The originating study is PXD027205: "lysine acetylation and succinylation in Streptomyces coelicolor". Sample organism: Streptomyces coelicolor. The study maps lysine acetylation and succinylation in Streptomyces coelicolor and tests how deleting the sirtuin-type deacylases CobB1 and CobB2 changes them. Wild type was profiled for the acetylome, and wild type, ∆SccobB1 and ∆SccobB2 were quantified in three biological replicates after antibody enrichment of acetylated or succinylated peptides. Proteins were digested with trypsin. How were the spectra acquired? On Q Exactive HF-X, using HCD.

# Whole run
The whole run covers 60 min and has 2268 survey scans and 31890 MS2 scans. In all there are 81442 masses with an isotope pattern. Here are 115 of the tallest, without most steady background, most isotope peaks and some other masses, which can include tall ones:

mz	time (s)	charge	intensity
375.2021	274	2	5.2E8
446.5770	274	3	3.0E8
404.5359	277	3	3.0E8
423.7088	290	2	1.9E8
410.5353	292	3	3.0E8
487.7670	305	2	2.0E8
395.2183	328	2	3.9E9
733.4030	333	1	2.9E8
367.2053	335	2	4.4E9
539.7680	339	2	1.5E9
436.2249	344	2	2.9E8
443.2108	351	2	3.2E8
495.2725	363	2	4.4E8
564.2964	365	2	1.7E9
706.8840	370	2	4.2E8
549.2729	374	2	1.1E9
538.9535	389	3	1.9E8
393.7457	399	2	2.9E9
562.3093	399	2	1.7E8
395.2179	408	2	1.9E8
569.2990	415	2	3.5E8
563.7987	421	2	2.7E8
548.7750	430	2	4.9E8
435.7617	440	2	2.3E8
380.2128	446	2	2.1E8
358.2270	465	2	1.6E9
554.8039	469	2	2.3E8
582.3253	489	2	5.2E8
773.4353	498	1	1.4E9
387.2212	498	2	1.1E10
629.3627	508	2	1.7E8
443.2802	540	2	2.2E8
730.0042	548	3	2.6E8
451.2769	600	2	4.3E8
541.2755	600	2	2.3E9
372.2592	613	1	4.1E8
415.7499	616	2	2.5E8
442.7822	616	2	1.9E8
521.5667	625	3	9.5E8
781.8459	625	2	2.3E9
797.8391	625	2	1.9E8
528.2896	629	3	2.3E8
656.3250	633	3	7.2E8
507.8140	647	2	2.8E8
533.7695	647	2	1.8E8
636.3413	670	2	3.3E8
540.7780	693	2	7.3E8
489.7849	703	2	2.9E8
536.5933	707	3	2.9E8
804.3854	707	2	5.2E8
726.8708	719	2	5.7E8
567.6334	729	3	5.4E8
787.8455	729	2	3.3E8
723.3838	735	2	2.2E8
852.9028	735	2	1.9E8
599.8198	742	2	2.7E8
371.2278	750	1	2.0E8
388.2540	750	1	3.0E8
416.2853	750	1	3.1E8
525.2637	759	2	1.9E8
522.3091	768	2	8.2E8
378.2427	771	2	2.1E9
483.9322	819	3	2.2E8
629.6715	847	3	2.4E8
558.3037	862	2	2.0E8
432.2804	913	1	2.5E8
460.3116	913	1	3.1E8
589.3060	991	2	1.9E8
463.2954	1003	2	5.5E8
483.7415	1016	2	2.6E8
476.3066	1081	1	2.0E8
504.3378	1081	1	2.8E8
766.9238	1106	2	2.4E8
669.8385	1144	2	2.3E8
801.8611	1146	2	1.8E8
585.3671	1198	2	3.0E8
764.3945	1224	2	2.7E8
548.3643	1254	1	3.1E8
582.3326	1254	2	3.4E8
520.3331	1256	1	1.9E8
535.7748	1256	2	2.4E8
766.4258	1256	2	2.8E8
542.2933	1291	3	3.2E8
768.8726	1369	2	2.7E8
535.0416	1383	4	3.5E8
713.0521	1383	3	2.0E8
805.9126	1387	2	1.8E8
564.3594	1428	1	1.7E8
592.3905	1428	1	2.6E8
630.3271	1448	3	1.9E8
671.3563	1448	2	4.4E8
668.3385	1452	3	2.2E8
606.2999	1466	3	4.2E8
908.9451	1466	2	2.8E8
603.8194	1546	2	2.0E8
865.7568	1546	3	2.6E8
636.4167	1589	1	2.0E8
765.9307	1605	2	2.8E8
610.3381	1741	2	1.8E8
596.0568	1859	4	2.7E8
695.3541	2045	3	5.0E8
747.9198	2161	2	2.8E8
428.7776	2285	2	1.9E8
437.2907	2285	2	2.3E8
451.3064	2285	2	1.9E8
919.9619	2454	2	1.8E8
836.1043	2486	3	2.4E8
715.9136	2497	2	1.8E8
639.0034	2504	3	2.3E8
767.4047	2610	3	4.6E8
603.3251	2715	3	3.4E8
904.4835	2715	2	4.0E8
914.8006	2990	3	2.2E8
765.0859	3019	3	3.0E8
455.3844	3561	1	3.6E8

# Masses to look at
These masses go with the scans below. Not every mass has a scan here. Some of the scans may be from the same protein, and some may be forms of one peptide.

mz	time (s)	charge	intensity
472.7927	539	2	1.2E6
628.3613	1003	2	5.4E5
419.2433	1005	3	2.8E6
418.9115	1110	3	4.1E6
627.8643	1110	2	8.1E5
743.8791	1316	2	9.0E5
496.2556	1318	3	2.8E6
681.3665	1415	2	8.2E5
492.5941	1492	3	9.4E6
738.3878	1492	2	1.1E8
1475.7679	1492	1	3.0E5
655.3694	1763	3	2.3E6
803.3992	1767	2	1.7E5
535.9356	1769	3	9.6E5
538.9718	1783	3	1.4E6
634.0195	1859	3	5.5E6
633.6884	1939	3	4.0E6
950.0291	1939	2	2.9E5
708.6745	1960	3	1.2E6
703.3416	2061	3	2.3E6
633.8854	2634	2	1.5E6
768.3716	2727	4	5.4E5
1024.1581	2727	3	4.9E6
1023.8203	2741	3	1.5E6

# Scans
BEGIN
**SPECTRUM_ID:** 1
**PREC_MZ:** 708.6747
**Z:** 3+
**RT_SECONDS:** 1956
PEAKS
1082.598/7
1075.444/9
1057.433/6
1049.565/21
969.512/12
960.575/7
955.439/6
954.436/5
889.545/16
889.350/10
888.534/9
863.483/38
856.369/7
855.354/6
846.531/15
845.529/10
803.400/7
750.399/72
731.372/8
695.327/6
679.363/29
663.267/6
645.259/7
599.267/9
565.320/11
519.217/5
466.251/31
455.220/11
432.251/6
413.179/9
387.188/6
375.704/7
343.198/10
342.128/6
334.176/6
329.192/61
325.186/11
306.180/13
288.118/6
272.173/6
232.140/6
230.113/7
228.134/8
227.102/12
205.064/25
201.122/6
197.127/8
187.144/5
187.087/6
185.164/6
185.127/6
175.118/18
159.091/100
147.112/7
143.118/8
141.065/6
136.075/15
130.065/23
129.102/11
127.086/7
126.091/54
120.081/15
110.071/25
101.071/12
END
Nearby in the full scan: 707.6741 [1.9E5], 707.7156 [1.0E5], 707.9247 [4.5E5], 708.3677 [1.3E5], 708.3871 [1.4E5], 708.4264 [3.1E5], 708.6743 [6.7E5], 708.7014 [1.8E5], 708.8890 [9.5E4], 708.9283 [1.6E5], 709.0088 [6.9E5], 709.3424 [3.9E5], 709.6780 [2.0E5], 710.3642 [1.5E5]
Annotation:
y1+: 175.118
y2+: 232.140
y3+: 329.192
y4+: 466.251
y5+: 565.320
y6+: 679.363
y7+: 750.399
y7++: 375.704
y8+: 863.483
y9+: 1049.565
y12++: 731.372
y14++: 803.400
b2+: 205.064
b5+: 519.217
b10+: 1075.444
b2-CH4SO+: 141.065
b5-CH4SO+: 455.220
b7-H2O+: 645.259
b10-H2O+: 1057.433
IA internal: 185.127
PE internal: 227.102
GK[Acetyl] internal: 228.134
PEW internal: 413.179
imm H: 110.071
imm K(ac)-NH3: 126.091
imm K(ac): 143.118
imm W: 159.091
Rank 1: M[Oxidation]GSGK[Acetyl]GSPEWWIANVHPGR 99%
From: Large ribosomal subunit protein uL16 (rplP, Q9L0D3)

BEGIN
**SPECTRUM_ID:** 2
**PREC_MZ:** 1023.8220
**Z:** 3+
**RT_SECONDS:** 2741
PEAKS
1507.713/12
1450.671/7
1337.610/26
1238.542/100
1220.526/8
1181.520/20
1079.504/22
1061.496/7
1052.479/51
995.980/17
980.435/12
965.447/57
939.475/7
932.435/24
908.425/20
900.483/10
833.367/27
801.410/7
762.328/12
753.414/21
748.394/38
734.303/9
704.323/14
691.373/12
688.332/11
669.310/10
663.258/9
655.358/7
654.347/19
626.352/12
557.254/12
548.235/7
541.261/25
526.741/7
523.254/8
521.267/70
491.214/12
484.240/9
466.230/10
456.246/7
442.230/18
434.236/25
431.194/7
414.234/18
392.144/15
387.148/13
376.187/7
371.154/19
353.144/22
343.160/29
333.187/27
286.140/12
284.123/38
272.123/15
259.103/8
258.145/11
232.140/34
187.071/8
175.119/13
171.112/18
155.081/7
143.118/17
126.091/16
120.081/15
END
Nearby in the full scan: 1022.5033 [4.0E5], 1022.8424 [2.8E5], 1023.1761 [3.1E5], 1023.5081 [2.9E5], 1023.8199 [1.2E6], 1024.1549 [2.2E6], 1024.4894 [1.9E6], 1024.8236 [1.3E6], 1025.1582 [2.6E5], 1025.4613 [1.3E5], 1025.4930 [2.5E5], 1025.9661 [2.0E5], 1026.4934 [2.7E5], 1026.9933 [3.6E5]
Annotation:
y1+: 175.119
y2+: 232.140
y3+: 333.187
y4+: 434.236
y5+: 521.267
y6+: 691.373
y7+: 748.394
y8+: 908.425
y9+: 965.447
y10+: 1052.479
y10++: 526.741
y11+: 1181.520
y12+: 1238.542
y13+: 1337.610
y13++: 669.310
y15+: 1507.713
y20++: 995.980
b2+: 171.112
b3+: 286.140
b4+: 343.160
b5+: 442.230
b6+: 557.254
b7+: 704.323
b8+: 833.367
b9+: 932.435
b10+: 1079.504
y12-H2O+: 1220.526
b10-H2O+: 1061.496
a2+: 143.118
a3+: 258.145
a5+: 414.234
PG internal: 155.081
GE internal: 187.071
VDG internal: 272.123
PGE internal: 284.123
PGES internal: 371.154
FEV internal: 376.187
DGVD internal: 387.148
DFE internal: 392.144
FPGE internal: 431.194
PGESL internal: 484.240
VDFE internal: 491.214
FEVF internal: 523.254
PGESLG internal: 541.261
imm F: 120.081
imm K(ac)-NH3: 126.091
Rank 1: AVDGVDFEVFPGESLGLVGESGC[Carbamidomethyl]GK[Acetyl]STTGR 99%
From: Peptide transport system ATP-binding subunit (bldKE, Q8CJS2)

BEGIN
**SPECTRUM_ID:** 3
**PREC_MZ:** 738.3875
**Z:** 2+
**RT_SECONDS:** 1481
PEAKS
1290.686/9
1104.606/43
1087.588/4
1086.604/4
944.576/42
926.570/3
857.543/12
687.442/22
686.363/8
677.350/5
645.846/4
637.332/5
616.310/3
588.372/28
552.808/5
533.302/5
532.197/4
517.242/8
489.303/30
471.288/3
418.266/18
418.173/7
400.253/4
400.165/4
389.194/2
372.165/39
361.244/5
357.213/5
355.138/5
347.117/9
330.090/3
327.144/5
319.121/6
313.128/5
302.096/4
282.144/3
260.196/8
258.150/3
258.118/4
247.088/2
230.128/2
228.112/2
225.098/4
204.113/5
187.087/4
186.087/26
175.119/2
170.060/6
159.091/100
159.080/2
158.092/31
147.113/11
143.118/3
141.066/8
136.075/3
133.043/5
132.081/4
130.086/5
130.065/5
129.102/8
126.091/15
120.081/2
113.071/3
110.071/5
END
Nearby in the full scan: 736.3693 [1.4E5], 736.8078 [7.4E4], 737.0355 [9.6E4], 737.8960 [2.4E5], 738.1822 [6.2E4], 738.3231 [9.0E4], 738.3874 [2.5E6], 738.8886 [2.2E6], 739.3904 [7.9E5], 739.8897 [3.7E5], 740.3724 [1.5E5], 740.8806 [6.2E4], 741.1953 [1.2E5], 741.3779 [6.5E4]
Annotation:
y1+: 147.113
y2+: 260.196
y3+: 361.244
y4+: 418.266
y5+: 489.303
y6+: 588.372
y7+: 687.442
y8+: 857.543
y9+: 944.576
y10+: 1104.606
y10++: 552.808
y11+: 1290.686
y11++: 645.846
b2+: 186.087
b3+: 372.165
b4+: 532.197
y1-H2O+: 129.102
y1-NH3+: 130.086
y4-H2O+: 400.253
y5-H2O+: 471.288
y9-H2O+: 926.570
y10-H2O+: 1086.604
y10-NH3+: 1087.588
y11-NH3++: 637.332
b3-NH3+: 355.138
a2+: 158.092
WC[Carbamidomethyl]-CO internal: 319.121
WC[Carbamidomethyl] internal: 347.117
SK[Acetyl]V internal: 357.213
C[Carbamidomethyl]SK[Acetyl]-H2O internal: 400.165
C[Carbamidomethyl]SK[Acetyl] internal: 418.173
C[Carbamidomethyl]SK[Acetyl]V internal: 517.242
imm K(ac)-NH3: 126.091
imm C(cam): 133.043
imm K(ac): 143.118
imm W: 159.091
Rank 1: NAWC[Carbamidomethyl]SK[Acetyl]VVAGTLK 99%
From: Phage tail protein (SCO4252, Q9L0N9)

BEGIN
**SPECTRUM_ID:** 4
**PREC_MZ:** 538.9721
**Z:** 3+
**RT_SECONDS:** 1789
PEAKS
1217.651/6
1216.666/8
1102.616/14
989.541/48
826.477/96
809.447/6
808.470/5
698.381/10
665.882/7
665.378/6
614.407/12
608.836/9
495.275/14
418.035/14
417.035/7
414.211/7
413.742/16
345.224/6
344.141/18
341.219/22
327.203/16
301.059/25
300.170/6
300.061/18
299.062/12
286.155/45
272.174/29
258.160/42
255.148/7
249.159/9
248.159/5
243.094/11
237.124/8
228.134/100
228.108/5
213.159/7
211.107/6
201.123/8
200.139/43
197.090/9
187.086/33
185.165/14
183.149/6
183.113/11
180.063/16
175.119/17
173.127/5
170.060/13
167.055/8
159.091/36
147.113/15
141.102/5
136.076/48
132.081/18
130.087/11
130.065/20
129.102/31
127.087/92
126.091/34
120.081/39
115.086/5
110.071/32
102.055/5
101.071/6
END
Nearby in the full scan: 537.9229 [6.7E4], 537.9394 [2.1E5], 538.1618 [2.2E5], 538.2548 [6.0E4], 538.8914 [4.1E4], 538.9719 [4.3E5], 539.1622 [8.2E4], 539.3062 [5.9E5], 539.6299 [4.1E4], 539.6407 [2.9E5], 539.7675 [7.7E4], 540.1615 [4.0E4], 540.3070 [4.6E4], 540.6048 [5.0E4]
Annotation:
y1+: 147.113
y2+: 248.159
y7+: 826.477
y7++: 413.742
y8+: 989.541
y8++: 495.275
y9+: 1102.616
y10+: 1216.666
y10++: 608.836
y11++: 665.378
b2+: 286.155
y1-H2O+: 129.102
y1-NH3+: 130.087
y7-H2O+: 808.470
y7-NH3+: 809.447
a2+: 258.160
INI internal: 341.219
WIN internal: 414.211
imm Y: 136.076
imm W: 159.091
y11++ isotope: 665.882
Rank 1: VWINIYPDRPLTK 98%
From: Large ribosomal subunit protein uL16 (rplP, Q9L0D3)

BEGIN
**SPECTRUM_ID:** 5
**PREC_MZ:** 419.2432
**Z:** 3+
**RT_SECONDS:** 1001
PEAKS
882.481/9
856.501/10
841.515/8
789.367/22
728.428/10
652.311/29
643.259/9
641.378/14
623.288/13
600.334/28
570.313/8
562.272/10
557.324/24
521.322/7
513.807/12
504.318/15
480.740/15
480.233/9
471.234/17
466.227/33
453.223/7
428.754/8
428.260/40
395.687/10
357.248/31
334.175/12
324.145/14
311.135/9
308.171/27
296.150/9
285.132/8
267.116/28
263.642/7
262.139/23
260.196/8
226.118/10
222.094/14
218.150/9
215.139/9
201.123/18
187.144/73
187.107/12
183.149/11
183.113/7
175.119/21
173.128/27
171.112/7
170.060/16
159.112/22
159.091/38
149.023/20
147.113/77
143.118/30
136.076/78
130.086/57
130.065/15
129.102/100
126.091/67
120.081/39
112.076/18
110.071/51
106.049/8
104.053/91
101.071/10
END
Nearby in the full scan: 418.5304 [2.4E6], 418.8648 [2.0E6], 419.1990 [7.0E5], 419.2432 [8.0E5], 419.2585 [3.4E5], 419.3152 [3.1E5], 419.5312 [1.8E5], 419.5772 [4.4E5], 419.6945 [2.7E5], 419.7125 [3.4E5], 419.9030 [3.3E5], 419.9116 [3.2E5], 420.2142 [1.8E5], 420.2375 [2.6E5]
Annotation: none made
Rank 1: unknown

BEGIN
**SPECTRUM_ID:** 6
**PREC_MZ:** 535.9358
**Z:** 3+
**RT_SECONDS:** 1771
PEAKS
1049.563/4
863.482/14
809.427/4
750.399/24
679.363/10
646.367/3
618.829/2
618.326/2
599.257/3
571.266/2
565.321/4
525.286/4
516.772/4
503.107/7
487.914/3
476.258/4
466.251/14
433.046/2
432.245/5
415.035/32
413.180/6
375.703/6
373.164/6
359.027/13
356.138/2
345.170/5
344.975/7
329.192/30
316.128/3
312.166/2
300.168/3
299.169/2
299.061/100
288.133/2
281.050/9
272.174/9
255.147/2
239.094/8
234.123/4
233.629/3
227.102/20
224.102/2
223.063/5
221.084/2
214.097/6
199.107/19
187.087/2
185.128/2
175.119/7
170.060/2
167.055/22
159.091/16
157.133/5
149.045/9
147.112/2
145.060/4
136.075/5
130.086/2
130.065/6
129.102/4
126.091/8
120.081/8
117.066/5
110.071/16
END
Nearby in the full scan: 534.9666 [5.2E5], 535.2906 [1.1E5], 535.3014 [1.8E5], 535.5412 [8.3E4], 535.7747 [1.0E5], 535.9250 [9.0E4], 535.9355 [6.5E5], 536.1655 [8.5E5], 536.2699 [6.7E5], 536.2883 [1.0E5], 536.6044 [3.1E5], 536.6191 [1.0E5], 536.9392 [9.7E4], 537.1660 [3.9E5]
Compared with scan 1, the neutral mass is about 518.22 Da lighter. Recurring here: that scan's y3+, y4+, y5+, y6+, y7+, y7++, y8+ and y9+.
Annotation:
y1+: 175.119
y3+: 329.192
y4+: 466.251
y4++: 233.629
y5+: 565.321
y6+: 679.363
y7+: 750.399
y7++: 375.703
y8+: 863.482
y8++: 432.245
y9+: 1049.563
y9++: 525.286
y10++: 618.326
y12+++: 487.914
b2+: 145.060
y3-NH3+: 312.166
y9-NH3++: 516.772
b3-H2O+: 224.102
a2+: 117.066
IAN internal: 299.169
PEW internal: 413.180
PEWW internal: 599.257
imm H: 110.071
imm W: 159.091
y10++ isotope: 618.829
Rank 1: GSPEWWIANVHPGR 99%
From: Large ribosomal subunit protein uL16 (rplP, Q9L0D3)

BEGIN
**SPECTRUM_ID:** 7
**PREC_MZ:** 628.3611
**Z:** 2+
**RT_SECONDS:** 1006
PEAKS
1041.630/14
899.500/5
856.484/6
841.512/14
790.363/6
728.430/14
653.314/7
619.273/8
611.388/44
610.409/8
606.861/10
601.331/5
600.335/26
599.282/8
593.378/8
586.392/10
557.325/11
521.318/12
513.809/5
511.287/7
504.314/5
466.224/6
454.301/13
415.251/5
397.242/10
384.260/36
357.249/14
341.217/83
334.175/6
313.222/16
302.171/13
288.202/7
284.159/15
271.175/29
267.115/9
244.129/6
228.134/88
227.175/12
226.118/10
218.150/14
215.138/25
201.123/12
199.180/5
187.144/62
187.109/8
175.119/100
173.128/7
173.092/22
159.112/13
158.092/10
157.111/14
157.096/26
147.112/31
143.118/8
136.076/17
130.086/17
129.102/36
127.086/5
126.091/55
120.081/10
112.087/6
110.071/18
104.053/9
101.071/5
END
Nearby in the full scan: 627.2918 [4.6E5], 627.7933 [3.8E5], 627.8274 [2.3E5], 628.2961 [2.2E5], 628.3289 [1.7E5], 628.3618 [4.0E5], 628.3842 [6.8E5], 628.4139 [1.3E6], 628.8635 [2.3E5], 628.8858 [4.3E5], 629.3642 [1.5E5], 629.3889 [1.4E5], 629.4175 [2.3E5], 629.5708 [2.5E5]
Annotation:
y1+: 147.112
y3+: 357.249
y4+: 504.314
y7+: 899.500
b2+: 187.109
b3+: 244.129
y1-H2O+: 129.102
y1-NH3+: 130.086
b3-H2O+: 226.118
a2+: 159.112
imm H: 110.071
imm F: 120.081
Rank 1: VSGLSK[Carbamyl]HFPIK 35%; alternatively anything else 65%
From: Peptide transport system ATP-binding subunit (bldKE, Q8CJS2), if the peptide is right

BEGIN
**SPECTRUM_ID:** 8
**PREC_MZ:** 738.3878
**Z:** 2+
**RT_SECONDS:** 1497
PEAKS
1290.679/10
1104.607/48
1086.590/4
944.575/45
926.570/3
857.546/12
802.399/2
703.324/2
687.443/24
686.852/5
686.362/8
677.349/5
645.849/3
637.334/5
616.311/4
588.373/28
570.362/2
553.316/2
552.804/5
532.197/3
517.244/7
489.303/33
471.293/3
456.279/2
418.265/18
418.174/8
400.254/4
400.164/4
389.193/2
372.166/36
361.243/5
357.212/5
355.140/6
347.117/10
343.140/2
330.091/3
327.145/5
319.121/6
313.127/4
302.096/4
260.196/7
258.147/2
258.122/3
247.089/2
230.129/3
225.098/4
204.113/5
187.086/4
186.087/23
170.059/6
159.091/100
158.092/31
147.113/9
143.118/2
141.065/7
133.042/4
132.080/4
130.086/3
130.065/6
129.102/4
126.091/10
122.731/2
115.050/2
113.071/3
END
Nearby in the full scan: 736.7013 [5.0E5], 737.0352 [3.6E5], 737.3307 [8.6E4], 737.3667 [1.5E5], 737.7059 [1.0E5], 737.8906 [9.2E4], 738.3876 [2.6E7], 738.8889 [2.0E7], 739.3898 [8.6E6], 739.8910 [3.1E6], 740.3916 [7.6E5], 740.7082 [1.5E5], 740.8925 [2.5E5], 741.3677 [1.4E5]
Same precursor as scan 3 and at about the same time. Recurring here: scan 3's y6+, y7+, y8+, y9+, y10+, y10++, y11+ and y11++.
Annotation:
y1+: 147.113
y2+: 260.196
y3+: 361.243
y4+: 418.265
y5+: 489.303
y6+: 588.373
y7+: 687.443
y8+: 857.546
y9+: 944.575
y10+: 1104.607
y10++: 552.804
y11+: 1290.679
y11++: 645.849
b2+: 186.087
b3+: 372.166
b4+: 532.197
y1-H2O+: 129.102
y1-NH3+: 130.086
y4-H2O+: 400.254
y5-H2O+: 471.293
y6-H2O+: 570.362
y9-H2O+: 926.570
y10-H2O+: 1086.590
y11-NH3++: 637.334
b3-NH3+: 355.140
a2+: 158.092
AW-CO internal: 230.129
AW internal: 258.122
SK[Acetyl] internal: 258.147
WC[Carbamidomethyl]-CO internal: 319.121
WC[Carbamidomethyl] internal: 347.117
SK[Acetyl]V internal: 357.212
C[Carbamidomethyl]SK[Acetyl]-H2O internal: 400.164
C[Carbamidomethyl]SK[Acetyl] internal: 418.174
SK[Acetyl]VV internal: 456.279
C[Carbamidomethyl]SK[Acetyl]V internal: 517.244
imm K(ac)-NH3: 126.091
imm C(cam): 133.042
imm K(ac): 143.118
imm W: 159.091
Rank 1: NAWC[Carbamidomethyl]SK[Acetyl]VVAGTLK 99%
From: Phage tail protein (SCO4252, Q9L0N9)

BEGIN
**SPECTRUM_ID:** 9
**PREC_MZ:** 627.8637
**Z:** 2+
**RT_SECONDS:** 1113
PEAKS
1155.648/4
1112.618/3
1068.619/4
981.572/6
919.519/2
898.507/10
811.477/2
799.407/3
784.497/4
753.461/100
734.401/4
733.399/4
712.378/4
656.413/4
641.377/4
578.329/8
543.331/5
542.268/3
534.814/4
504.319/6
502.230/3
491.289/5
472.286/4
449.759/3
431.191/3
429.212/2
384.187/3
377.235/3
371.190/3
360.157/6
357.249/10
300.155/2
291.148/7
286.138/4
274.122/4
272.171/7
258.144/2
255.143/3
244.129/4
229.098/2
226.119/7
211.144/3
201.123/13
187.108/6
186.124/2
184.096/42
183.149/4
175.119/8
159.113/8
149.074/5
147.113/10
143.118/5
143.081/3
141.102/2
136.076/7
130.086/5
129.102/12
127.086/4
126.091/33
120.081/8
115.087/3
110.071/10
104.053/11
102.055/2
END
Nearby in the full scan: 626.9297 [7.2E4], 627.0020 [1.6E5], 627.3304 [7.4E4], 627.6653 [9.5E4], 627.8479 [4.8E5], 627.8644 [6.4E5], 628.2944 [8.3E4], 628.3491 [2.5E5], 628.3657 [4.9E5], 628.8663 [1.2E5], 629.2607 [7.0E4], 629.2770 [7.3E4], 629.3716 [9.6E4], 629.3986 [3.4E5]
Annotation:
y1+: 147.113
y3+: 357.249
y4+: 504.319
y5+: 641.377
y6+: 811.477
y7+: 898.507
y7++: 449.759
y9+: 1068.619
y9++: 534.814
y10+: 1155.648
y10++: 578.329
b2+: 187.108
b3+: 244.129
y1-H2O+: 129.102
y1-NH3+: 130.086
b3-H2O+: 226.119
b7-H2O+: 733.399
a2+: 159.113
SGL internal: 258.144
SK[Acetyl]HF internal: 542.268
imm H: 110.071
imm F: 120.081
imm K(ac)-NH3: 126.091
imm K(ac): 143.118
Rank 1: VSGLSK[Acetyl]HFPIK 99%
From: Peptide transport system ATP-binding subunit (bldKE, Q8CJS2)

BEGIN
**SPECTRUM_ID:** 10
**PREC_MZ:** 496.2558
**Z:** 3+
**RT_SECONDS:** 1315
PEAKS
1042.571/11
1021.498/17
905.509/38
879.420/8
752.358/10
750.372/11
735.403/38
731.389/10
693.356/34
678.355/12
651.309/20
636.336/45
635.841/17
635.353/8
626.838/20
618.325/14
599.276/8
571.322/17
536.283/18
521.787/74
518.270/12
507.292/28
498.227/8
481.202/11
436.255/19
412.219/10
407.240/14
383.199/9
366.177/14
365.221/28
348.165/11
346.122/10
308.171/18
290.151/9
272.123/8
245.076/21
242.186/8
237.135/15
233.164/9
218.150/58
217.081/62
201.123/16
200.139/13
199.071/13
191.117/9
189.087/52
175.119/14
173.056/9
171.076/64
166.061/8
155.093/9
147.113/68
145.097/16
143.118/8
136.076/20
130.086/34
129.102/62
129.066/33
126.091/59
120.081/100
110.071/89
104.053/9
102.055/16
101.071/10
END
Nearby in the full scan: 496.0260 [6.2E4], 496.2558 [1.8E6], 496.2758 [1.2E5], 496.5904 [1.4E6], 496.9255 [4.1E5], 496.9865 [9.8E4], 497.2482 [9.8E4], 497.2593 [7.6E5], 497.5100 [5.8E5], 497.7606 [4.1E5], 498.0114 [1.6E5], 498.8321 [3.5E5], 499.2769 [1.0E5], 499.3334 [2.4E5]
Annotation:
y1+: 147.113
y2+: 218.150
y3+: 365.221
y4+: 436.255
y5+: 507.292
y6+: 636.336
y7+: 735.403
y8+: 905.509
y9+: 1042.571
y9++: 521.787
y10++: 571.322
y11++: 635.841
y12++: 693.356
b2+: 217.081
b3+: 346.122
b6+: 752.358
y1-H2O+: 129.102
y1-NH3+: 130.086
y2-H2O+: 200.139
y2-NH3+: 201.123
y6-H2O+: 618.325
y11-H2O++: 626.838
b2-H2O+: 199.071
a2+: 189.087
VH internal: 237.135
DE internal: 245.076
EAA internal: 272.123
AAF internal: 290.151
HK[Acetyl] internal: 308.171
EVH-H2O internal: 348.165
EVH internal: 366.177
VHK[Acetyl] internal: 407.240
DEVH internal: 481.202
EVHK[Acetyl] internal: 536.283
imm E: 102.055
imm H: 110.071
imm F: 120.081
imm K(ac)-NH3: 126.091
imm K(ac): 143.118
Rank 1: TDEVHK[Acetyl]VEAAFAK 99%
From: Trk system potassium uptake protein TrkA (trkA, Q53949)

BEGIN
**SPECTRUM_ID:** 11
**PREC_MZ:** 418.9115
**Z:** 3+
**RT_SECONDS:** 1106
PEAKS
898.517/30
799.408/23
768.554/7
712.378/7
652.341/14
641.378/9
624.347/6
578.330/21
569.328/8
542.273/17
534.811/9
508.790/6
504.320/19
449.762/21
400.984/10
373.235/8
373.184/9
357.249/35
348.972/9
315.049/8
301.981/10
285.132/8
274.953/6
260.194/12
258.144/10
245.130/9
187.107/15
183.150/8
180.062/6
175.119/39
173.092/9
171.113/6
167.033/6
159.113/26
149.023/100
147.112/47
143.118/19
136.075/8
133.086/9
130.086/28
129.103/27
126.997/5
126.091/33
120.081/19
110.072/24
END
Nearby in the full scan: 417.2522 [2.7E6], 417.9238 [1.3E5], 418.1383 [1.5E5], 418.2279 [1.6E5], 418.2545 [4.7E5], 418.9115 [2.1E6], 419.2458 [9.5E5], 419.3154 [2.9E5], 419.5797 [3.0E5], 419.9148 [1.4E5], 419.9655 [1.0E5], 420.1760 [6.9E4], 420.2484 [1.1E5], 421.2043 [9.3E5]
The same neutral mass as scan 9, at another charge and at about the same time. The peaks in common include that scan's y1+, y3+, y4+, y5+, y7+, y7++, y9++ and y10++.
Annotation:
y1+: 147.112
y2+: 260.194
y3+: 357.249
y4+: 504.320
y5+: 641.378
y7+: 898.517
y7++: 449.762
y9++: 534.811
y10++: 578.330
b2+: 187.107
y1-H2O+: 129.103
y1-NH3+: 130.086
y5-NH3+: 624.347
y10-H2O++: 569.328
a2+: 159.113
GL internal: 171.113
FP internal: 245.130
SK[Acetyl] internal: 258.144
HF internal: 285.132
SK[Acetyl]HF internal: 542.273
imm H: 110.072
imm F: 120.081
imm K(ac)-NH3: 126.091
imm K(ac): 143.118
Rank 1: VSGLSK[Acetyl]HFPIK 99%
From: Peptide transport system ATP-binding subunit (bldKE, Q8CJS2)

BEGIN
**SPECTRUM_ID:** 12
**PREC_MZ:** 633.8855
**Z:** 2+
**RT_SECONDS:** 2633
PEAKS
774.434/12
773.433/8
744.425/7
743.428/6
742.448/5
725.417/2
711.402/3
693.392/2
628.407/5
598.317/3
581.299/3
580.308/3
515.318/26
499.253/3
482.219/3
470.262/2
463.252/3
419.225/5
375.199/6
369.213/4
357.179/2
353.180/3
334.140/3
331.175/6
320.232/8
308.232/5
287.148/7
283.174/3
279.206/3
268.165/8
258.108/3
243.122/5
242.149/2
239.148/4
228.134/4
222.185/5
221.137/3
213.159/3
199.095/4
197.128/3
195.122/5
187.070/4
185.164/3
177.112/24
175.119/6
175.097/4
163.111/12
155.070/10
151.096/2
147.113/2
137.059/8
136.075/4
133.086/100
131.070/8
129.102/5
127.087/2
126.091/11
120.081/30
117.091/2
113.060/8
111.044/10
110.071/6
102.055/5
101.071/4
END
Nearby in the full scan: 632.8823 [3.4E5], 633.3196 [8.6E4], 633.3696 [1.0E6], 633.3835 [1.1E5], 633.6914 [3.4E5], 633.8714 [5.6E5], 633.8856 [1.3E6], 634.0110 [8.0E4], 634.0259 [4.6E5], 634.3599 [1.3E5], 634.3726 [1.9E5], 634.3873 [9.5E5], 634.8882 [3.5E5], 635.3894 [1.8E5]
Annotation: none made
Rank 1: no confident match

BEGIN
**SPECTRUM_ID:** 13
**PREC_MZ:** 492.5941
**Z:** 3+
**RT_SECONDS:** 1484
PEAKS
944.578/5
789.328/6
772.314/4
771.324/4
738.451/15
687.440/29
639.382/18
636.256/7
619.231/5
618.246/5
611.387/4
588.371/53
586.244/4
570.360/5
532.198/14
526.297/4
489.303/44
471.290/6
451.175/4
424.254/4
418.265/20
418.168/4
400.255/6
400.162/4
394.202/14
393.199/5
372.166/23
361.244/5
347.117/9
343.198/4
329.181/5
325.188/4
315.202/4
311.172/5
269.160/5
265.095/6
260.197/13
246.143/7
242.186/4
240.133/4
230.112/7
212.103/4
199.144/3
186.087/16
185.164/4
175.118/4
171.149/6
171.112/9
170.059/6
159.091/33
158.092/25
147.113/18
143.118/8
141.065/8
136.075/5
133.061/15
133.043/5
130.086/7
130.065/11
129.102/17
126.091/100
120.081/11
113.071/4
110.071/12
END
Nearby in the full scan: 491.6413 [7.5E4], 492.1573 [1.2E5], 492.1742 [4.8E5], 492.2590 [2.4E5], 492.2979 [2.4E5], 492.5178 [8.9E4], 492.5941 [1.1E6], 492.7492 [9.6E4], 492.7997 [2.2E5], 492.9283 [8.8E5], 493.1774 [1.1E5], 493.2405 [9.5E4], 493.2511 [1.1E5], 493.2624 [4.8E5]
Same neutral mass as scan 3, at another charge and at about the same time. The peaks in common include that scan's y1+, y2+, y3+, y4+, y5+, y6+, y7+ and y9+.
Annotation:
y1+: 147.113
y2+: 260.197
y3+: 361.244
y4+: 418.265
y5+: 489.303
y6+: 588.371
y7+: 687.440
y9+: 944.578
b2+: 186.087
b3+: 372.166
b4+: 532.198
b5+: 619.231
b6+: 789.328
y1-H2O+: 129.102
y1-NH3+: 130.086
y2-H2O+: 242.186
y4-H2O+: 400.255
y5-H2O+: 471.290
y6-H2O+: 570.360
b6-H2O+: 771.324
b6-NH3+: 772.314
a2+: 158.092
VA internal: 171.112
VV-CO internal: 171.149
VV internal: 199.144
AGT-H2O internal: 212.103
AGT internal: 230.112
VAGT internal: 329.181
AGTL internal: 343.198
WC[Carbamidomethyl] internal: 347.117
imm K(ac)-NH3: 126.091
imm C(cam): 133.043
imm K(ac): 143.118
imm W: 159.091
Rank 1: NAWC[Carbamidomethyl]SK[Acetyl]VVAGTLK 99%
From: Phage tail protein (SCO4252, Q9L0N9)

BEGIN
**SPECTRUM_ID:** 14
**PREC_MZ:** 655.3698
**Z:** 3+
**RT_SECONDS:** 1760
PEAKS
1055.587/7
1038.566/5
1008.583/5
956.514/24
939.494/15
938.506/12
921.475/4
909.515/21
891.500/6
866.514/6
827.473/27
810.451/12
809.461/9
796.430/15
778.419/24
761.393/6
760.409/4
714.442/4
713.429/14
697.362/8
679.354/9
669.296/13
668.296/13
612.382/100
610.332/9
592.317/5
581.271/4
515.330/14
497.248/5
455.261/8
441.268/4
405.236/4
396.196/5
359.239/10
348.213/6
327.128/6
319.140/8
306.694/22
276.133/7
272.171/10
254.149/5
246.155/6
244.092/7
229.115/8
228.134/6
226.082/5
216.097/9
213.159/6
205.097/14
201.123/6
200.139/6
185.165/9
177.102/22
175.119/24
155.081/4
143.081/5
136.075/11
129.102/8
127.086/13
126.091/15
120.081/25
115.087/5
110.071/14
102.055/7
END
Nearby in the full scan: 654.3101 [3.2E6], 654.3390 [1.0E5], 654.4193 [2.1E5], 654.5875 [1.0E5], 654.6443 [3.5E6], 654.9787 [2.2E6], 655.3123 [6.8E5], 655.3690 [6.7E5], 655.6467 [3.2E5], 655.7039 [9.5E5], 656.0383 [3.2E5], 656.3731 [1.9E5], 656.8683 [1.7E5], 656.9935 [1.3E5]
Annotation:
y1+: 175.119
y2+: 246.155
y3+: 359.239
y5+: 515.330
y6+: 612.382
y6++: 306.694
y7+: 713.429
y8+: 827.473
y9+: 956.514
y10+: 1055.587
b3+: 396.196
b4+: 497.248
b5+: 610.332
b6+: 697.362
b7+: 796.430
b8+: 909.515
b8++: 455.261
b9+: 1008.583
y7-H2O++: 348.213
y8-H2O+: 809.461
y8-NH3+: 810.451
y8-H2O++: 405.236
y9-H2O+: 938.506
y9-NH3+: 939.494
b5-H2O+: 592.317
b6-H2O+: 679.354
b7-H2O+: 778.419
b8-H2O+: 891.500
PG-CO internal: 127.086
PG internal: 155.081
VL-CO internal: 185.165
LS internal: 201.123
VL internal: 213.159
NT internal: 216.097
EN-H2O internal: 226.082
EN internal: 244.092
PGV internal: 254.149
VLVE internal: 441.268
imm E: 102.055
imm H: 110.071
Rank 1: SK[Carbamyl]HTLSVLVENTPGVLAR 90%
From: Acetolactate synthase small subunit (ilvN, Q9Z566)

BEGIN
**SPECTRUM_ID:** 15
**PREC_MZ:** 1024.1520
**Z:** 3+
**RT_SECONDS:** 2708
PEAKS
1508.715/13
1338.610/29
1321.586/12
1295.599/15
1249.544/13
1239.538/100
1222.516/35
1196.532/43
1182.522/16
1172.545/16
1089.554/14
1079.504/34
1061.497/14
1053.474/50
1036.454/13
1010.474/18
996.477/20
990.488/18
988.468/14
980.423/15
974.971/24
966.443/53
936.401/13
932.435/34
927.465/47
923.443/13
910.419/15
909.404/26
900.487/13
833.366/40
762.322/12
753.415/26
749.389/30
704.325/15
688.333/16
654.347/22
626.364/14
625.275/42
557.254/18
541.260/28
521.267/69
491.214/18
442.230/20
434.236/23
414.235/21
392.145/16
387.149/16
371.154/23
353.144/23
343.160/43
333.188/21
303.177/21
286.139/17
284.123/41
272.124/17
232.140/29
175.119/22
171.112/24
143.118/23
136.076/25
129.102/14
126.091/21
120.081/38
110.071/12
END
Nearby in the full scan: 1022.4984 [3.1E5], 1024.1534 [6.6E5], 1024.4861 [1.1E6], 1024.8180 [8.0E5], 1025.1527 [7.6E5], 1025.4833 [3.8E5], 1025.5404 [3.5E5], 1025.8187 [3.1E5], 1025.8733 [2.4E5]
Compared with scan 2, this peptide measures about 0.99 Da heavier. Shared peaks include that scan's b8+, b9+, b10+, y1+, y2+, y3+, y4+ and y5+. Moved by the same mass: that scan's y7+ to 749.389, y9+ to 966.443, y10+ to 1053.474, y11+ to 1182.522, y12+ to 1239.538.
Annotation:
y1+: 175.119
y2+: 232.140
y3+: 333.188
y4+: 434.236
y5+: 521.267
y7+: 749.389
y9+: 966.443
y10+: 1053.474
y11+: 1182.522
y12+: 1239.538
y13+: 1338.610
y15+: 1508.715
y20++: 996.477
b2+: 171.112
b3+: 286.139
b4+: 343.160
b5+: 442.230
b6+: 557.254
b7+: 704.325
b8+: 833.366
b9+: 932.435
b10+: 1079.504
y10-NH3+: 1036.454
y12-NH3+: 1222.516
y13-NH3+: 1321.586
b10-H2O+: 1061.497
a2+: 143.118
a5+: 414.235
VDG internal: 272.124
PGE internal: 284.123
PGES internal: 371.154
DGVD internal: 387.149
DFE internal: 392.145
VDFE internal: 491.214
PGESLG internal: 541.260
imm F: 120.081
Rank 1: AVDGVDFEVFPGESLGLVGESGC[Carbamidomethyl]GK[Carbamyl]STTGR 90%
From: Peptide transport system ATP-binding subunit (bldKE, Q8CJS2)

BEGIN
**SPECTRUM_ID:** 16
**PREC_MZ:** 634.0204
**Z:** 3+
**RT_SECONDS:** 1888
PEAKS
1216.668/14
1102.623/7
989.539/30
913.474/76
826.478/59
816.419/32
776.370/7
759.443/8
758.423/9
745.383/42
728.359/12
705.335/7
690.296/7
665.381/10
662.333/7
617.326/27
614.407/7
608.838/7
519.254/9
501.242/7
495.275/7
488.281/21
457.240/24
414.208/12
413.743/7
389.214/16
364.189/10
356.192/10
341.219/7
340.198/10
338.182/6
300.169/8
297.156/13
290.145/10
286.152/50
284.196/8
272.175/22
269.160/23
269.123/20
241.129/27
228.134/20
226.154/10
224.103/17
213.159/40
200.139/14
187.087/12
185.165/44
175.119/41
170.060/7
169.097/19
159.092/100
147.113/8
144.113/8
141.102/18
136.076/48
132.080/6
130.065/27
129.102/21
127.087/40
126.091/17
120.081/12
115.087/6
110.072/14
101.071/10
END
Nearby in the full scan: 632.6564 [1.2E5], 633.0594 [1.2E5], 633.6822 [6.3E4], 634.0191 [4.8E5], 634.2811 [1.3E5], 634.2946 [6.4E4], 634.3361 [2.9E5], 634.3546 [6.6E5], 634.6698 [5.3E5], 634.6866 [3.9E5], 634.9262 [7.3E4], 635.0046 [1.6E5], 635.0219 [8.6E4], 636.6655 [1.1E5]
Annotation:
y1+: 147.113
y7+: 826.478
y7++: 413.743
y8+: 989.539
y8++: 495.275
y9+: 1102.623
y10+: 1216.668
y10++: 608.838
y11++: 665.381
y12++: 758.423
y1-H2O+: 129.102
INI internal: 341.219
imm K(ac)-NH3: 126.091
imm Y: 136.076
imm W: 159.092
Rank 1: GGK[Acetyl]VWINIYPDRPLTK with an M+1 precursor 98%
From: Large ribosomal subunit protein uL16 (rplP, Q9L0D3)

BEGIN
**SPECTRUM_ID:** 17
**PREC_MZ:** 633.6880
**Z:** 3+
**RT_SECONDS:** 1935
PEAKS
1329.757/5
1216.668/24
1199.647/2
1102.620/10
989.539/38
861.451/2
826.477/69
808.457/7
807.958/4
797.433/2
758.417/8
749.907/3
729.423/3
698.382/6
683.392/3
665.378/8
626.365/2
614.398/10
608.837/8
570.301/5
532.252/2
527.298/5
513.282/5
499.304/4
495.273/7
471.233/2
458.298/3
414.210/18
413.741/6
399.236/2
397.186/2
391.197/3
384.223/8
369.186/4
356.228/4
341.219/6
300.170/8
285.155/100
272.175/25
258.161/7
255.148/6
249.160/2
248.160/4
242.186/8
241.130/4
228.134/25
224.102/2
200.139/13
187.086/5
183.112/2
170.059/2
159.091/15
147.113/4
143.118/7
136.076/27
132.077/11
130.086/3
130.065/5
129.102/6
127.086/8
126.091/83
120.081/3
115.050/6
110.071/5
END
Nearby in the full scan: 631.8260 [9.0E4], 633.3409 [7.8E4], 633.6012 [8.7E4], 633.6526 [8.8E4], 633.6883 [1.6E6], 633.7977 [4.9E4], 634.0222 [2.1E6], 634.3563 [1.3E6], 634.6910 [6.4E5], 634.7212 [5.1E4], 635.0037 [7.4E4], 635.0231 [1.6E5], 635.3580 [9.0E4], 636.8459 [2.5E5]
Relative to scan 4, this peptide measures about 284.15 Da heavier. The peaks in common include scan 4's y7+, y7++, y8+, y8++, y9+, y10+, y10++ and y11++. Shifted by that mass: that scan's b2+ to 570.301 (b5+ here).
Annotation:
y1+: 147.113
y2+: 248.160
y4+: 458.298
y5+: 614.398
y6+: 729.423
y7+: 826.477
y7++: 413.741
y8+: 989.539
y8++: 495.273
y9+: 1102.620
y10+: 1216.668
y10++: 608.837
y11+: 1329.757
y11++: 665.378
y12++: 758.417
y13++: 807.958
b2+: 115.050
b3+: 285.155
b4+: 384.223
b5+: 570.301
b6+: 683.392
b7+: 797.433
y1-H2O+: 129.102
y1-NH3+: 130.086
y10-NH3+: 1199.647
y12-NH3++: 749.907
a4+: 356.228
GK[Acetyl]-CO internal: 200.139
GK[Acetyl] internal: 228.134
WI-CO internal: 272.175
WI internal: 300.170
INI internal: 341.219
PDR internal: 369.186
NIY internal: 391.197
VWI internal: 399.236
WIN internal: 414.210
GK[Acetyl]VW internal: 513.282
WINI internal: 527.298
YPDR internal: 532.252
imm K(ac)-NH3: 126.091
imm Y: 136.076
imm K(ac): 143.118
imm W: 159.091
y13++ isotope: 808.457
Rank 1: GGK[Acetyl]VWINIYPDRPLTK 99%
From: Large ribosomal subunit protein uL16 (rplP, Q9L0D3)

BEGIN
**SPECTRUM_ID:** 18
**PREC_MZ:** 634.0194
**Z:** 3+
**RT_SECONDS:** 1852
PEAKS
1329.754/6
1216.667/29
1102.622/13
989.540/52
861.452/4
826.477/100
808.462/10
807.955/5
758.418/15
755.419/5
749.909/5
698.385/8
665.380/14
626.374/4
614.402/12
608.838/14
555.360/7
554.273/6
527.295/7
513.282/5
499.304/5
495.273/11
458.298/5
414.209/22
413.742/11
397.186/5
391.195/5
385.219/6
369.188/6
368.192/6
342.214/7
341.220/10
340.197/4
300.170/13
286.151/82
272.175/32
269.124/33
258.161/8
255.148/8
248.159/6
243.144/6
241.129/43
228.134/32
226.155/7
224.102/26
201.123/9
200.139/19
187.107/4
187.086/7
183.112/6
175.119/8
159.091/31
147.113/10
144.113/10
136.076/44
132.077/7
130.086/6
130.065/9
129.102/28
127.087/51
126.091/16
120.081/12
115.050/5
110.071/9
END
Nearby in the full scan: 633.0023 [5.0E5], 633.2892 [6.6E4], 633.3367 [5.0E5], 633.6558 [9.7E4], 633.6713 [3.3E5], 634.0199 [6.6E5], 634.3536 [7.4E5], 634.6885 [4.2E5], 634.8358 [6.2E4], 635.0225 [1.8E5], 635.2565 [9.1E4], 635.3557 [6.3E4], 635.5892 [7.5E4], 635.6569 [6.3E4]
Compared with scan 17, the neutral mass is about 0.99 Da heavier. Shared peaks include scan 17's y8++, y9+, y10+, y10++, y11+, y11++, y12++ and y13++. Moved by the same mass: that scan's b3+ to 286.151, b4+ to 385.219.
Annotation:
y1+: 147.113
y2+: 248.159
y4+: 458.298
y5+: 614.402
y7+: 826.477
y7++: 413.742
y8+: 989.540
y8++: 495.273
y9+: 1102.622
y10+: 1216.667
y10++: 608.838
y11+: 1329.754
y11++: 665.380
y12++: 758.418
y13++: 807.955
b2+: 115.050
b3+: 286.151
b4+: 385.219
y1-H2O+: 129.102
y1-NH3+: 130.086
y7-H2O+: 808.462
y12-NH3++: 749.909
b3-NH3+: 269.124
b4-NH3+: 368.192
b5-NH3+: 554.273
IN-CO internal: 200.139
IN internal: 228.134
WI-CO internal: 272.175
WI internal: 300.170
INI internal: 341.220
PDR internal: 369.188
NIY internal: 391.195
VWIN internal: 513.282
WINI internal: 527.295
imm Y: 136.076
imm W: 159.091
Rank 1: GGK[Carbamyl]VWINIYPDRPLTK 90%
From: Large ribosomal subunit protein uL16 (rplP, Q9L0D3)

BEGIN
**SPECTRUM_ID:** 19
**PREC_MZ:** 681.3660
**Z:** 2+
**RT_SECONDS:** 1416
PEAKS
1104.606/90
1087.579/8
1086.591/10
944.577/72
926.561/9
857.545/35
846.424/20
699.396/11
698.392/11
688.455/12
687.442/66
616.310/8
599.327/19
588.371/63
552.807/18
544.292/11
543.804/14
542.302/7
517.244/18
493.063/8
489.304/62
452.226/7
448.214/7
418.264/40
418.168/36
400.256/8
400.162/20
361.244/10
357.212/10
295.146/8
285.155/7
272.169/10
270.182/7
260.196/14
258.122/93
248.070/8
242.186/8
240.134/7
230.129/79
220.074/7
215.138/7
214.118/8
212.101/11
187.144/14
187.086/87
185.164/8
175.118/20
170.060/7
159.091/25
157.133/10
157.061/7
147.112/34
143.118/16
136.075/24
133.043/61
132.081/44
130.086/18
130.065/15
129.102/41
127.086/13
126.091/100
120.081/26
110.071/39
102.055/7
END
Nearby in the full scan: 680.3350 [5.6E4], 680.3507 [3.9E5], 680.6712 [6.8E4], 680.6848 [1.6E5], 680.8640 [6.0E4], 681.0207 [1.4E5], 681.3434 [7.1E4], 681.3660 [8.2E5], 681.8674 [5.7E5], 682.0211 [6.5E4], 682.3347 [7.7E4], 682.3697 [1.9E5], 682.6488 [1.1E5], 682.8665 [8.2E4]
Against scan 3, this peptide measures about 114.04 Da lighter. The peaks in common include scan 3's y4+, y5+, y6+, y7+, y8+, y9+, y10+ and y10++. Shifted by that mass: that scan's b3+ to 258.122 (b2+ here).
Annotation:
y1+: 147.112
y2+: 260.196
y3+: 361.244
y4+: 418.264
y5+: 489.304
y6+: 588.371
y7+: 687.442
y8+: 857.545
y9+: 944.577
y10+: 1104.606
y10++: 552.807
b2+: 258.122
y1-H2O+: 129.102
y1-NH3+: 130.086
y2-H2O+: 242.186
y4-H2O+: 400.256
y9-H2O+: 926.561
y10-H2O+: 1086.591
y10-NH3+: 1087.579
y10-H2O++: 543.804
y10-NH3++: 544.292
a2+: 230.129
TL-CO internal: 187.144
TL internal: 215.138
C[Carbamidomethyl]S-CO internal: 220.074
C[Carbamidomethyl]S internal: 248.070
K[Acetyl]V internal: 270.182
SK[Acetyl]V internal: 357.212
C[Carbamidomethyl]SK[Acetyl]V internal: 517.244
imm K(ac)-NH3: 126.091
imm C(cam): 133.043
imm K(ac): 143.118
imm W: 159.091
Rank 1: AWC[Carbamidomethyl]SK[Acetyl]VVAGTLK 99%
From: Phage tail protein (SCO4252, Q9L0N9)

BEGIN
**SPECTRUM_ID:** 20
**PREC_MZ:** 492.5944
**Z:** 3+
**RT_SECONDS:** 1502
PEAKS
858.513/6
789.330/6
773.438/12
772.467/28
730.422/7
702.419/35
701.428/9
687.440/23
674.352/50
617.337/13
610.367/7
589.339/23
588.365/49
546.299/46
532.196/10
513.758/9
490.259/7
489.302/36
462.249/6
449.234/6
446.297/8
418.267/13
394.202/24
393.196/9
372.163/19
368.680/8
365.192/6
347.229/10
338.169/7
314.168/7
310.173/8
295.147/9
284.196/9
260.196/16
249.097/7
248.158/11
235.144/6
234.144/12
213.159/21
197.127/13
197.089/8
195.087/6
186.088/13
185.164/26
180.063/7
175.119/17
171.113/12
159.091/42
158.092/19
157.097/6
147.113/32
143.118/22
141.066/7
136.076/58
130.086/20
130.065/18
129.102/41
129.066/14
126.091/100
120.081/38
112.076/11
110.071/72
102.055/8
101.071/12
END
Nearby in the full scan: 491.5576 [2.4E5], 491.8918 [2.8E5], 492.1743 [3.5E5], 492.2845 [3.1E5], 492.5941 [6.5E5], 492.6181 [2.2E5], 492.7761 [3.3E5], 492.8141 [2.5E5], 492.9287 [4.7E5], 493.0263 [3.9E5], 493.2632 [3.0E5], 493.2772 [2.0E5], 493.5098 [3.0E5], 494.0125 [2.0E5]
The same neutral mass as scan 8, in a different charge state and at about the same time. Recurring here: scan 8's b3+, b4+, y1+, y2+, y4+, y5+, y6+ and y7+.
Annotation:
y1+: 147.113
y2+: 260.196
y4+: 418.267
y5+: 489.302
y6+: 588.365
y7+: 687.440
b2+: 186.088
b3+: 372.163
b4+: 532.196
b6+: 789.330
y1-H2O+: 129.102
y1-NH3+: 130.086
a2+: 158.092
imm K(ac)-NH3: 126.091
imm K(ac): 143.118
imm W: 159.091
Rank 1: NAWC[Carbamidomethyl]SK[Acetyl]VVAGTLK 99%
From: Phage tail protein (SCO4252, Q9L0N9)

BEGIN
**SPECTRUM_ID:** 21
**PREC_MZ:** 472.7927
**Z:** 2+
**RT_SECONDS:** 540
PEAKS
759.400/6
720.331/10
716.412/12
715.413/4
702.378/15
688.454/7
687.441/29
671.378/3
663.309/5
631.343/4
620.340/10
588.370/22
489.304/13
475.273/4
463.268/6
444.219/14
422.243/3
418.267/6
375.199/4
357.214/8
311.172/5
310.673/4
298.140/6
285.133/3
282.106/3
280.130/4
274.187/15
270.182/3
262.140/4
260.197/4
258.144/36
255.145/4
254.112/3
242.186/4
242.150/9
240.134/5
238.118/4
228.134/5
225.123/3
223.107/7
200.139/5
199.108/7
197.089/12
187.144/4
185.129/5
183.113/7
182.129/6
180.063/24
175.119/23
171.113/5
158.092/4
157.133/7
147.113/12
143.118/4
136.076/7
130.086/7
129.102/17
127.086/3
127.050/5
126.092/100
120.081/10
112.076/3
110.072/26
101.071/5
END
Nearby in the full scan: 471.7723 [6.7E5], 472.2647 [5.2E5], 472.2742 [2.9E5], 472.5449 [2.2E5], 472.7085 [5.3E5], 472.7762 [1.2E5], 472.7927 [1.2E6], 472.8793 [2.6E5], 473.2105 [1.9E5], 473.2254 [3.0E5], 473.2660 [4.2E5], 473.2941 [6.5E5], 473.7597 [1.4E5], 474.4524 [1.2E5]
Against scan 19, the neutral mass is about 417.15 Da lighter. Shared peaks include that scan's y1+, y2+, y4+, y5+, y6+ and y7+.
Annotation:
y1+: 147.113
y2+: 260.197
y4+: 418.267
y5+: 489.304
y6+: 588.370
y7+: 687.441
b2+: 258.144
b3+: 357.214
y1-H2O+: 129.102
y1-NH3+: 130.086
y2-H2O+: 242.186
b2-H2O+: 240.134
VAG internal: 228.134
VVA internal: 270.182
imm K(ac)-NH3: 126.092
imm K(ac): 143.118
Rank 1: SK[Acetyl]VVAGTLK 99%
From: Phage tail protein (SCO4252, Q9L0N9)

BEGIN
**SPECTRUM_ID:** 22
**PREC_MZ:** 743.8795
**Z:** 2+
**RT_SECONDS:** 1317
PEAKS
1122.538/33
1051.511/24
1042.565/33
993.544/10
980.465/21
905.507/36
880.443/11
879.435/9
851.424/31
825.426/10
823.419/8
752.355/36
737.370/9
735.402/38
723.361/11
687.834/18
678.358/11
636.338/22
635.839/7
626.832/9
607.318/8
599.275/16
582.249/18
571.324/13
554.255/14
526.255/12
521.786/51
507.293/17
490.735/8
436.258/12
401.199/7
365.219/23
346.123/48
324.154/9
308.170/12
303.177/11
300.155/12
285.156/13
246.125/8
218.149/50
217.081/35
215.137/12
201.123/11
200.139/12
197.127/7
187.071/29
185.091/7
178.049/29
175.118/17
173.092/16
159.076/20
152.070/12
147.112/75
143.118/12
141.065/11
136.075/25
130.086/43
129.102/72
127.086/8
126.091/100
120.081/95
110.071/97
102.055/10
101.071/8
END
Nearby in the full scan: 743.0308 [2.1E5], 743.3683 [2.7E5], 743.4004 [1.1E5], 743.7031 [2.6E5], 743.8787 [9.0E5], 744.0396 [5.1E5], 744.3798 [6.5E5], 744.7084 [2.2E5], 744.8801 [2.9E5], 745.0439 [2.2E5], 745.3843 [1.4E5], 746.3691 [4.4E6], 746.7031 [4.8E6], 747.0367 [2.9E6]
The same neutral mass as scan 10, in a different charge state and at about the same time. Shared peaks include that scan's y5+, y6+, y7+, y8+, y9+, y9++, y10++ and y11++.
Annotation:
y1+: 147.112
y2+: 218.149
y3+: 365.219
y4+: 436.258
y5+: 507.293
y6+: 636.338
y7+: 735.402
y8+: 905.507
y9+: 1042.565
y9++: 521.786
y10++: 571.324
y11++: 635.839
b2+: 217.081
b3+: 346.123
b5+: 582.249
b6+: 752.355
b7+: 851.424
b8+: 980.465
b8++: 490.735
b9+: 1051.511
b9++: 526.255
b10+: 1122.538
y1-H2O+: 129.102
y1-NH3+: 130.086
y2-H2O+: 200.139
y2-NH3+: 201.123
y11-H2O++: 626.832
a5+: 554.255
VEA internal: 300.155
HK[Acetyl] internal: 308.170
imm E: 102.055
imm H: 110.071
imm F: 120.081
imm K(ac)-NH3: 126.091
imm K(ac): 143.118
Rank 1: TDEVHK[Acetyl]VEAAFAK 99%
From: Trk system potassium uptake protein TrkA (trkA, Q53949)

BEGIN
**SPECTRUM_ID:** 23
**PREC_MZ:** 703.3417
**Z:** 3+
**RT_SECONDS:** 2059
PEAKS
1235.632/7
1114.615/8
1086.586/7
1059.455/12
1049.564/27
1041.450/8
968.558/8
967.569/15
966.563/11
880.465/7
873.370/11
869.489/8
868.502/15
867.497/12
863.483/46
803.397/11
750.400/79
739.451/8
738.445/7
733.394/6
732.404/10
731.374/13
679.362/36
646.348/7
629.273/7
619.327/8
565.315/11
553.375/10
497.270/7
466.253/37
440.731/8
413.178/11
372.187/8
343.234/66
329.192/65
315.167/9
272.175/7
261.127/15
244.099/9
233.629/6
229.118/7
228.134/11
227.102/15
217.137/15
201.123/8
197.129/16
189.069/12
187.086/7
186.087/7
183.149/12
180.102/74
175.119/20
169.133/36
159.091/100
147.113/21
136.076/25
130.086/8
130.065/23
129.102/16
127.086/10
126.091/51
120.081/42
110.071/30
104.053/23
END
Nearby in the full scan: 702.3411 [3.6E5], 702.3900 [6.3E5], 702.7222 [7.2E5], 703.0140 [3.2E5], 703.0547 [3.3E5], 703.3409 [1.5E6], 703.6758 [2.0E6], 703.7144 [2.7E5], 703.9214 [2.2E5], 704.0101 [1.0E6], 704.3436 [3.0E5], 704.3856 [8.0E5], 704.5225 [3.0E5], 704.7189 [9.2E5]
Compared with scan 1, this peptide measures about 16.00 Da lighter. Recurring here: that scan's y4+, y5+, y6+, y7+, y8+, y9+, y12++ and y14++. Shifted by that mass: scan 1's b2+ to 189.069, b10+ to 1059.455.
Annotation:
y1+: 175.119
y3+: 329.192
y4+: 466.253
y4++: 233.629
y5+: 565.315
y6+: 679.362
y7+: 750.400
y8+: 863.483
y9+: 1049.564
y10+: 1235.632
y12++: 731.374
y14++: 803.397
b2+: 189.069
b9+: 873.370
b10+: 1059.455
b7-H2O+: 629.273
b10-H2O+: 1041.450
AN internal: 186.087
PE internal: 227.102
GK[Acetyl] internal: 228.134
SGK[Acetyl] internal: 315.167
GSGK[Acetyl] internal: 372.187
PEW internal: 413.178
imm M: 104.053
imm H: 110.071
imm K(ac)-NH3: 126.091
imm W: 159.091
Rank 1: MGSGK[Acetyl]GSPEWWIANVHPGR 98%
From: Large ribosomal subunit protein uL16 (rplP, Q9L0D3)

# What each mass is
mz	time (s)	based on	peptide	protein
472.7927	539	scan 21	SK[Acetyl]VVAGTLK	Phage tail protein (Q9L0N9)
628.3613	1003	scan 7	VSGLSK[Carbamyl]HFPIK (only a guess)	bldKE, if the peptide is right
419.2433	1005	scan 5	not assigned	-
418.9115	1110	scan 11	VSGLSK[Acetyl]HFPIK	bldKE
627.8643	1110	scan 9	VSGLSK[Acetyl]HFPIK	bldKE
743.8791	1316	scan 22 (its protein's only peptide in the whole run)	TDEVHK[Acetyl]VEAAFAK	trkA (rests on one peptide)
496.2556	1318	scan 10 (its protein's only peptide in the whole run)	TDEVHK[Acetyl]VEAAFAK	trkA (rests on one peptide)
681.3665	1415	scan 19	AWC[Carbamidomethyl]SK[Acetyl]VVAGTLK	Phage tail protein (Q9L0N9)
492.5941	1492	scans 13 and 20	NAWC[Carbamidomethyl]SK[Acetyl]VVAGTLK	Phage tail protein (Q9L0N9)
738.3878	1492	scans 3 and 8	NAWC[Carbamidomethyl]SK[Acetyl]VVAGTLK	Phage tail protein (Q9L0N9)
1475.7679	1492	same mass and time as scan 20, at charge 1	NAWC[Carbamidomethyl]SK[Acetyl]VVAGTLK	Phage tail protein (Q9L0N9)
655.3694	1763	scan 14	SK[Carbamyl]HTLSVLVENTPGVLAR	ilvN
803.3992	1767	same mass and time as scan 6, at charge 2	GSPEWWIANVHPGR	rplP
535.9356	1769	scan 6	GSPEWWIANVHPGR	rplP
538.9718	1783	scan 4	VWINIYPDRPLTK	rplP
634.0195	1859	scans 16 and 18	GGK[Acetyl]VWINIYPDRPLTK with an M+1 precursor	rplP
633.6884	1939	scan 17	GGK[Acetyl]VWINIYPDRPLTK	rplP
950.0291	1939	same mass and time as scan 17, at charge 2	GGK[Acetyl]VWINIYPDRPLTK	rplP
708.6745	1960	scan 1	M[Oxidation]GSGK[Acetyl]GSPEWWIANVHPGR	rplP
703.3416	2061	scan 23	MGSGK[Acetyl]GSPEWWIANVHPGR	rplP
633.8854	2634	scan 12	not assigned	-
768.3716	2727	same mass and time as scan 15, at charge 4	AVDGVDFEVFPGESLGLVGESGC[Carbamidomethyl]GK[Carbamyl]STTGR	bldKE
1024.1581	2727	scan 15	AVDGVDFEVFPGESLGLVGESGC[Carbamidomethyl]GK[Carbamyl]STTGR	bldKE
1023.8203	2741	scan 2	AVDGVDFEVFPGESLGLVGESGC[Carbamidomethyl]GK[Acetyl]STTGR	bldKE

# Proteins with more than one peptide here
- Scans 1, 4, 6, 16, 17, 18 and 23: 4 peptides of Large ribosomal subunit protein uL16 (rplP, Q9L0D3). These scans cover residues 61-76 and 83-101 of its 139 residues.
- Scans 2, 9, 11 and 15: 2 peptides of Peptide transport system ATP-binding subunit (bldKE, Q8CJS2). These scans cover residues 29-39 and 53-82 of its 381 residues. Scan 7 may belong here too.
- Scans 3, 8, 13, 19, 20 and 21: 3 peptides of Phage tail protein (SCO4252, Q9L0N9). These scans cover residues 116-128 of its 149 residues.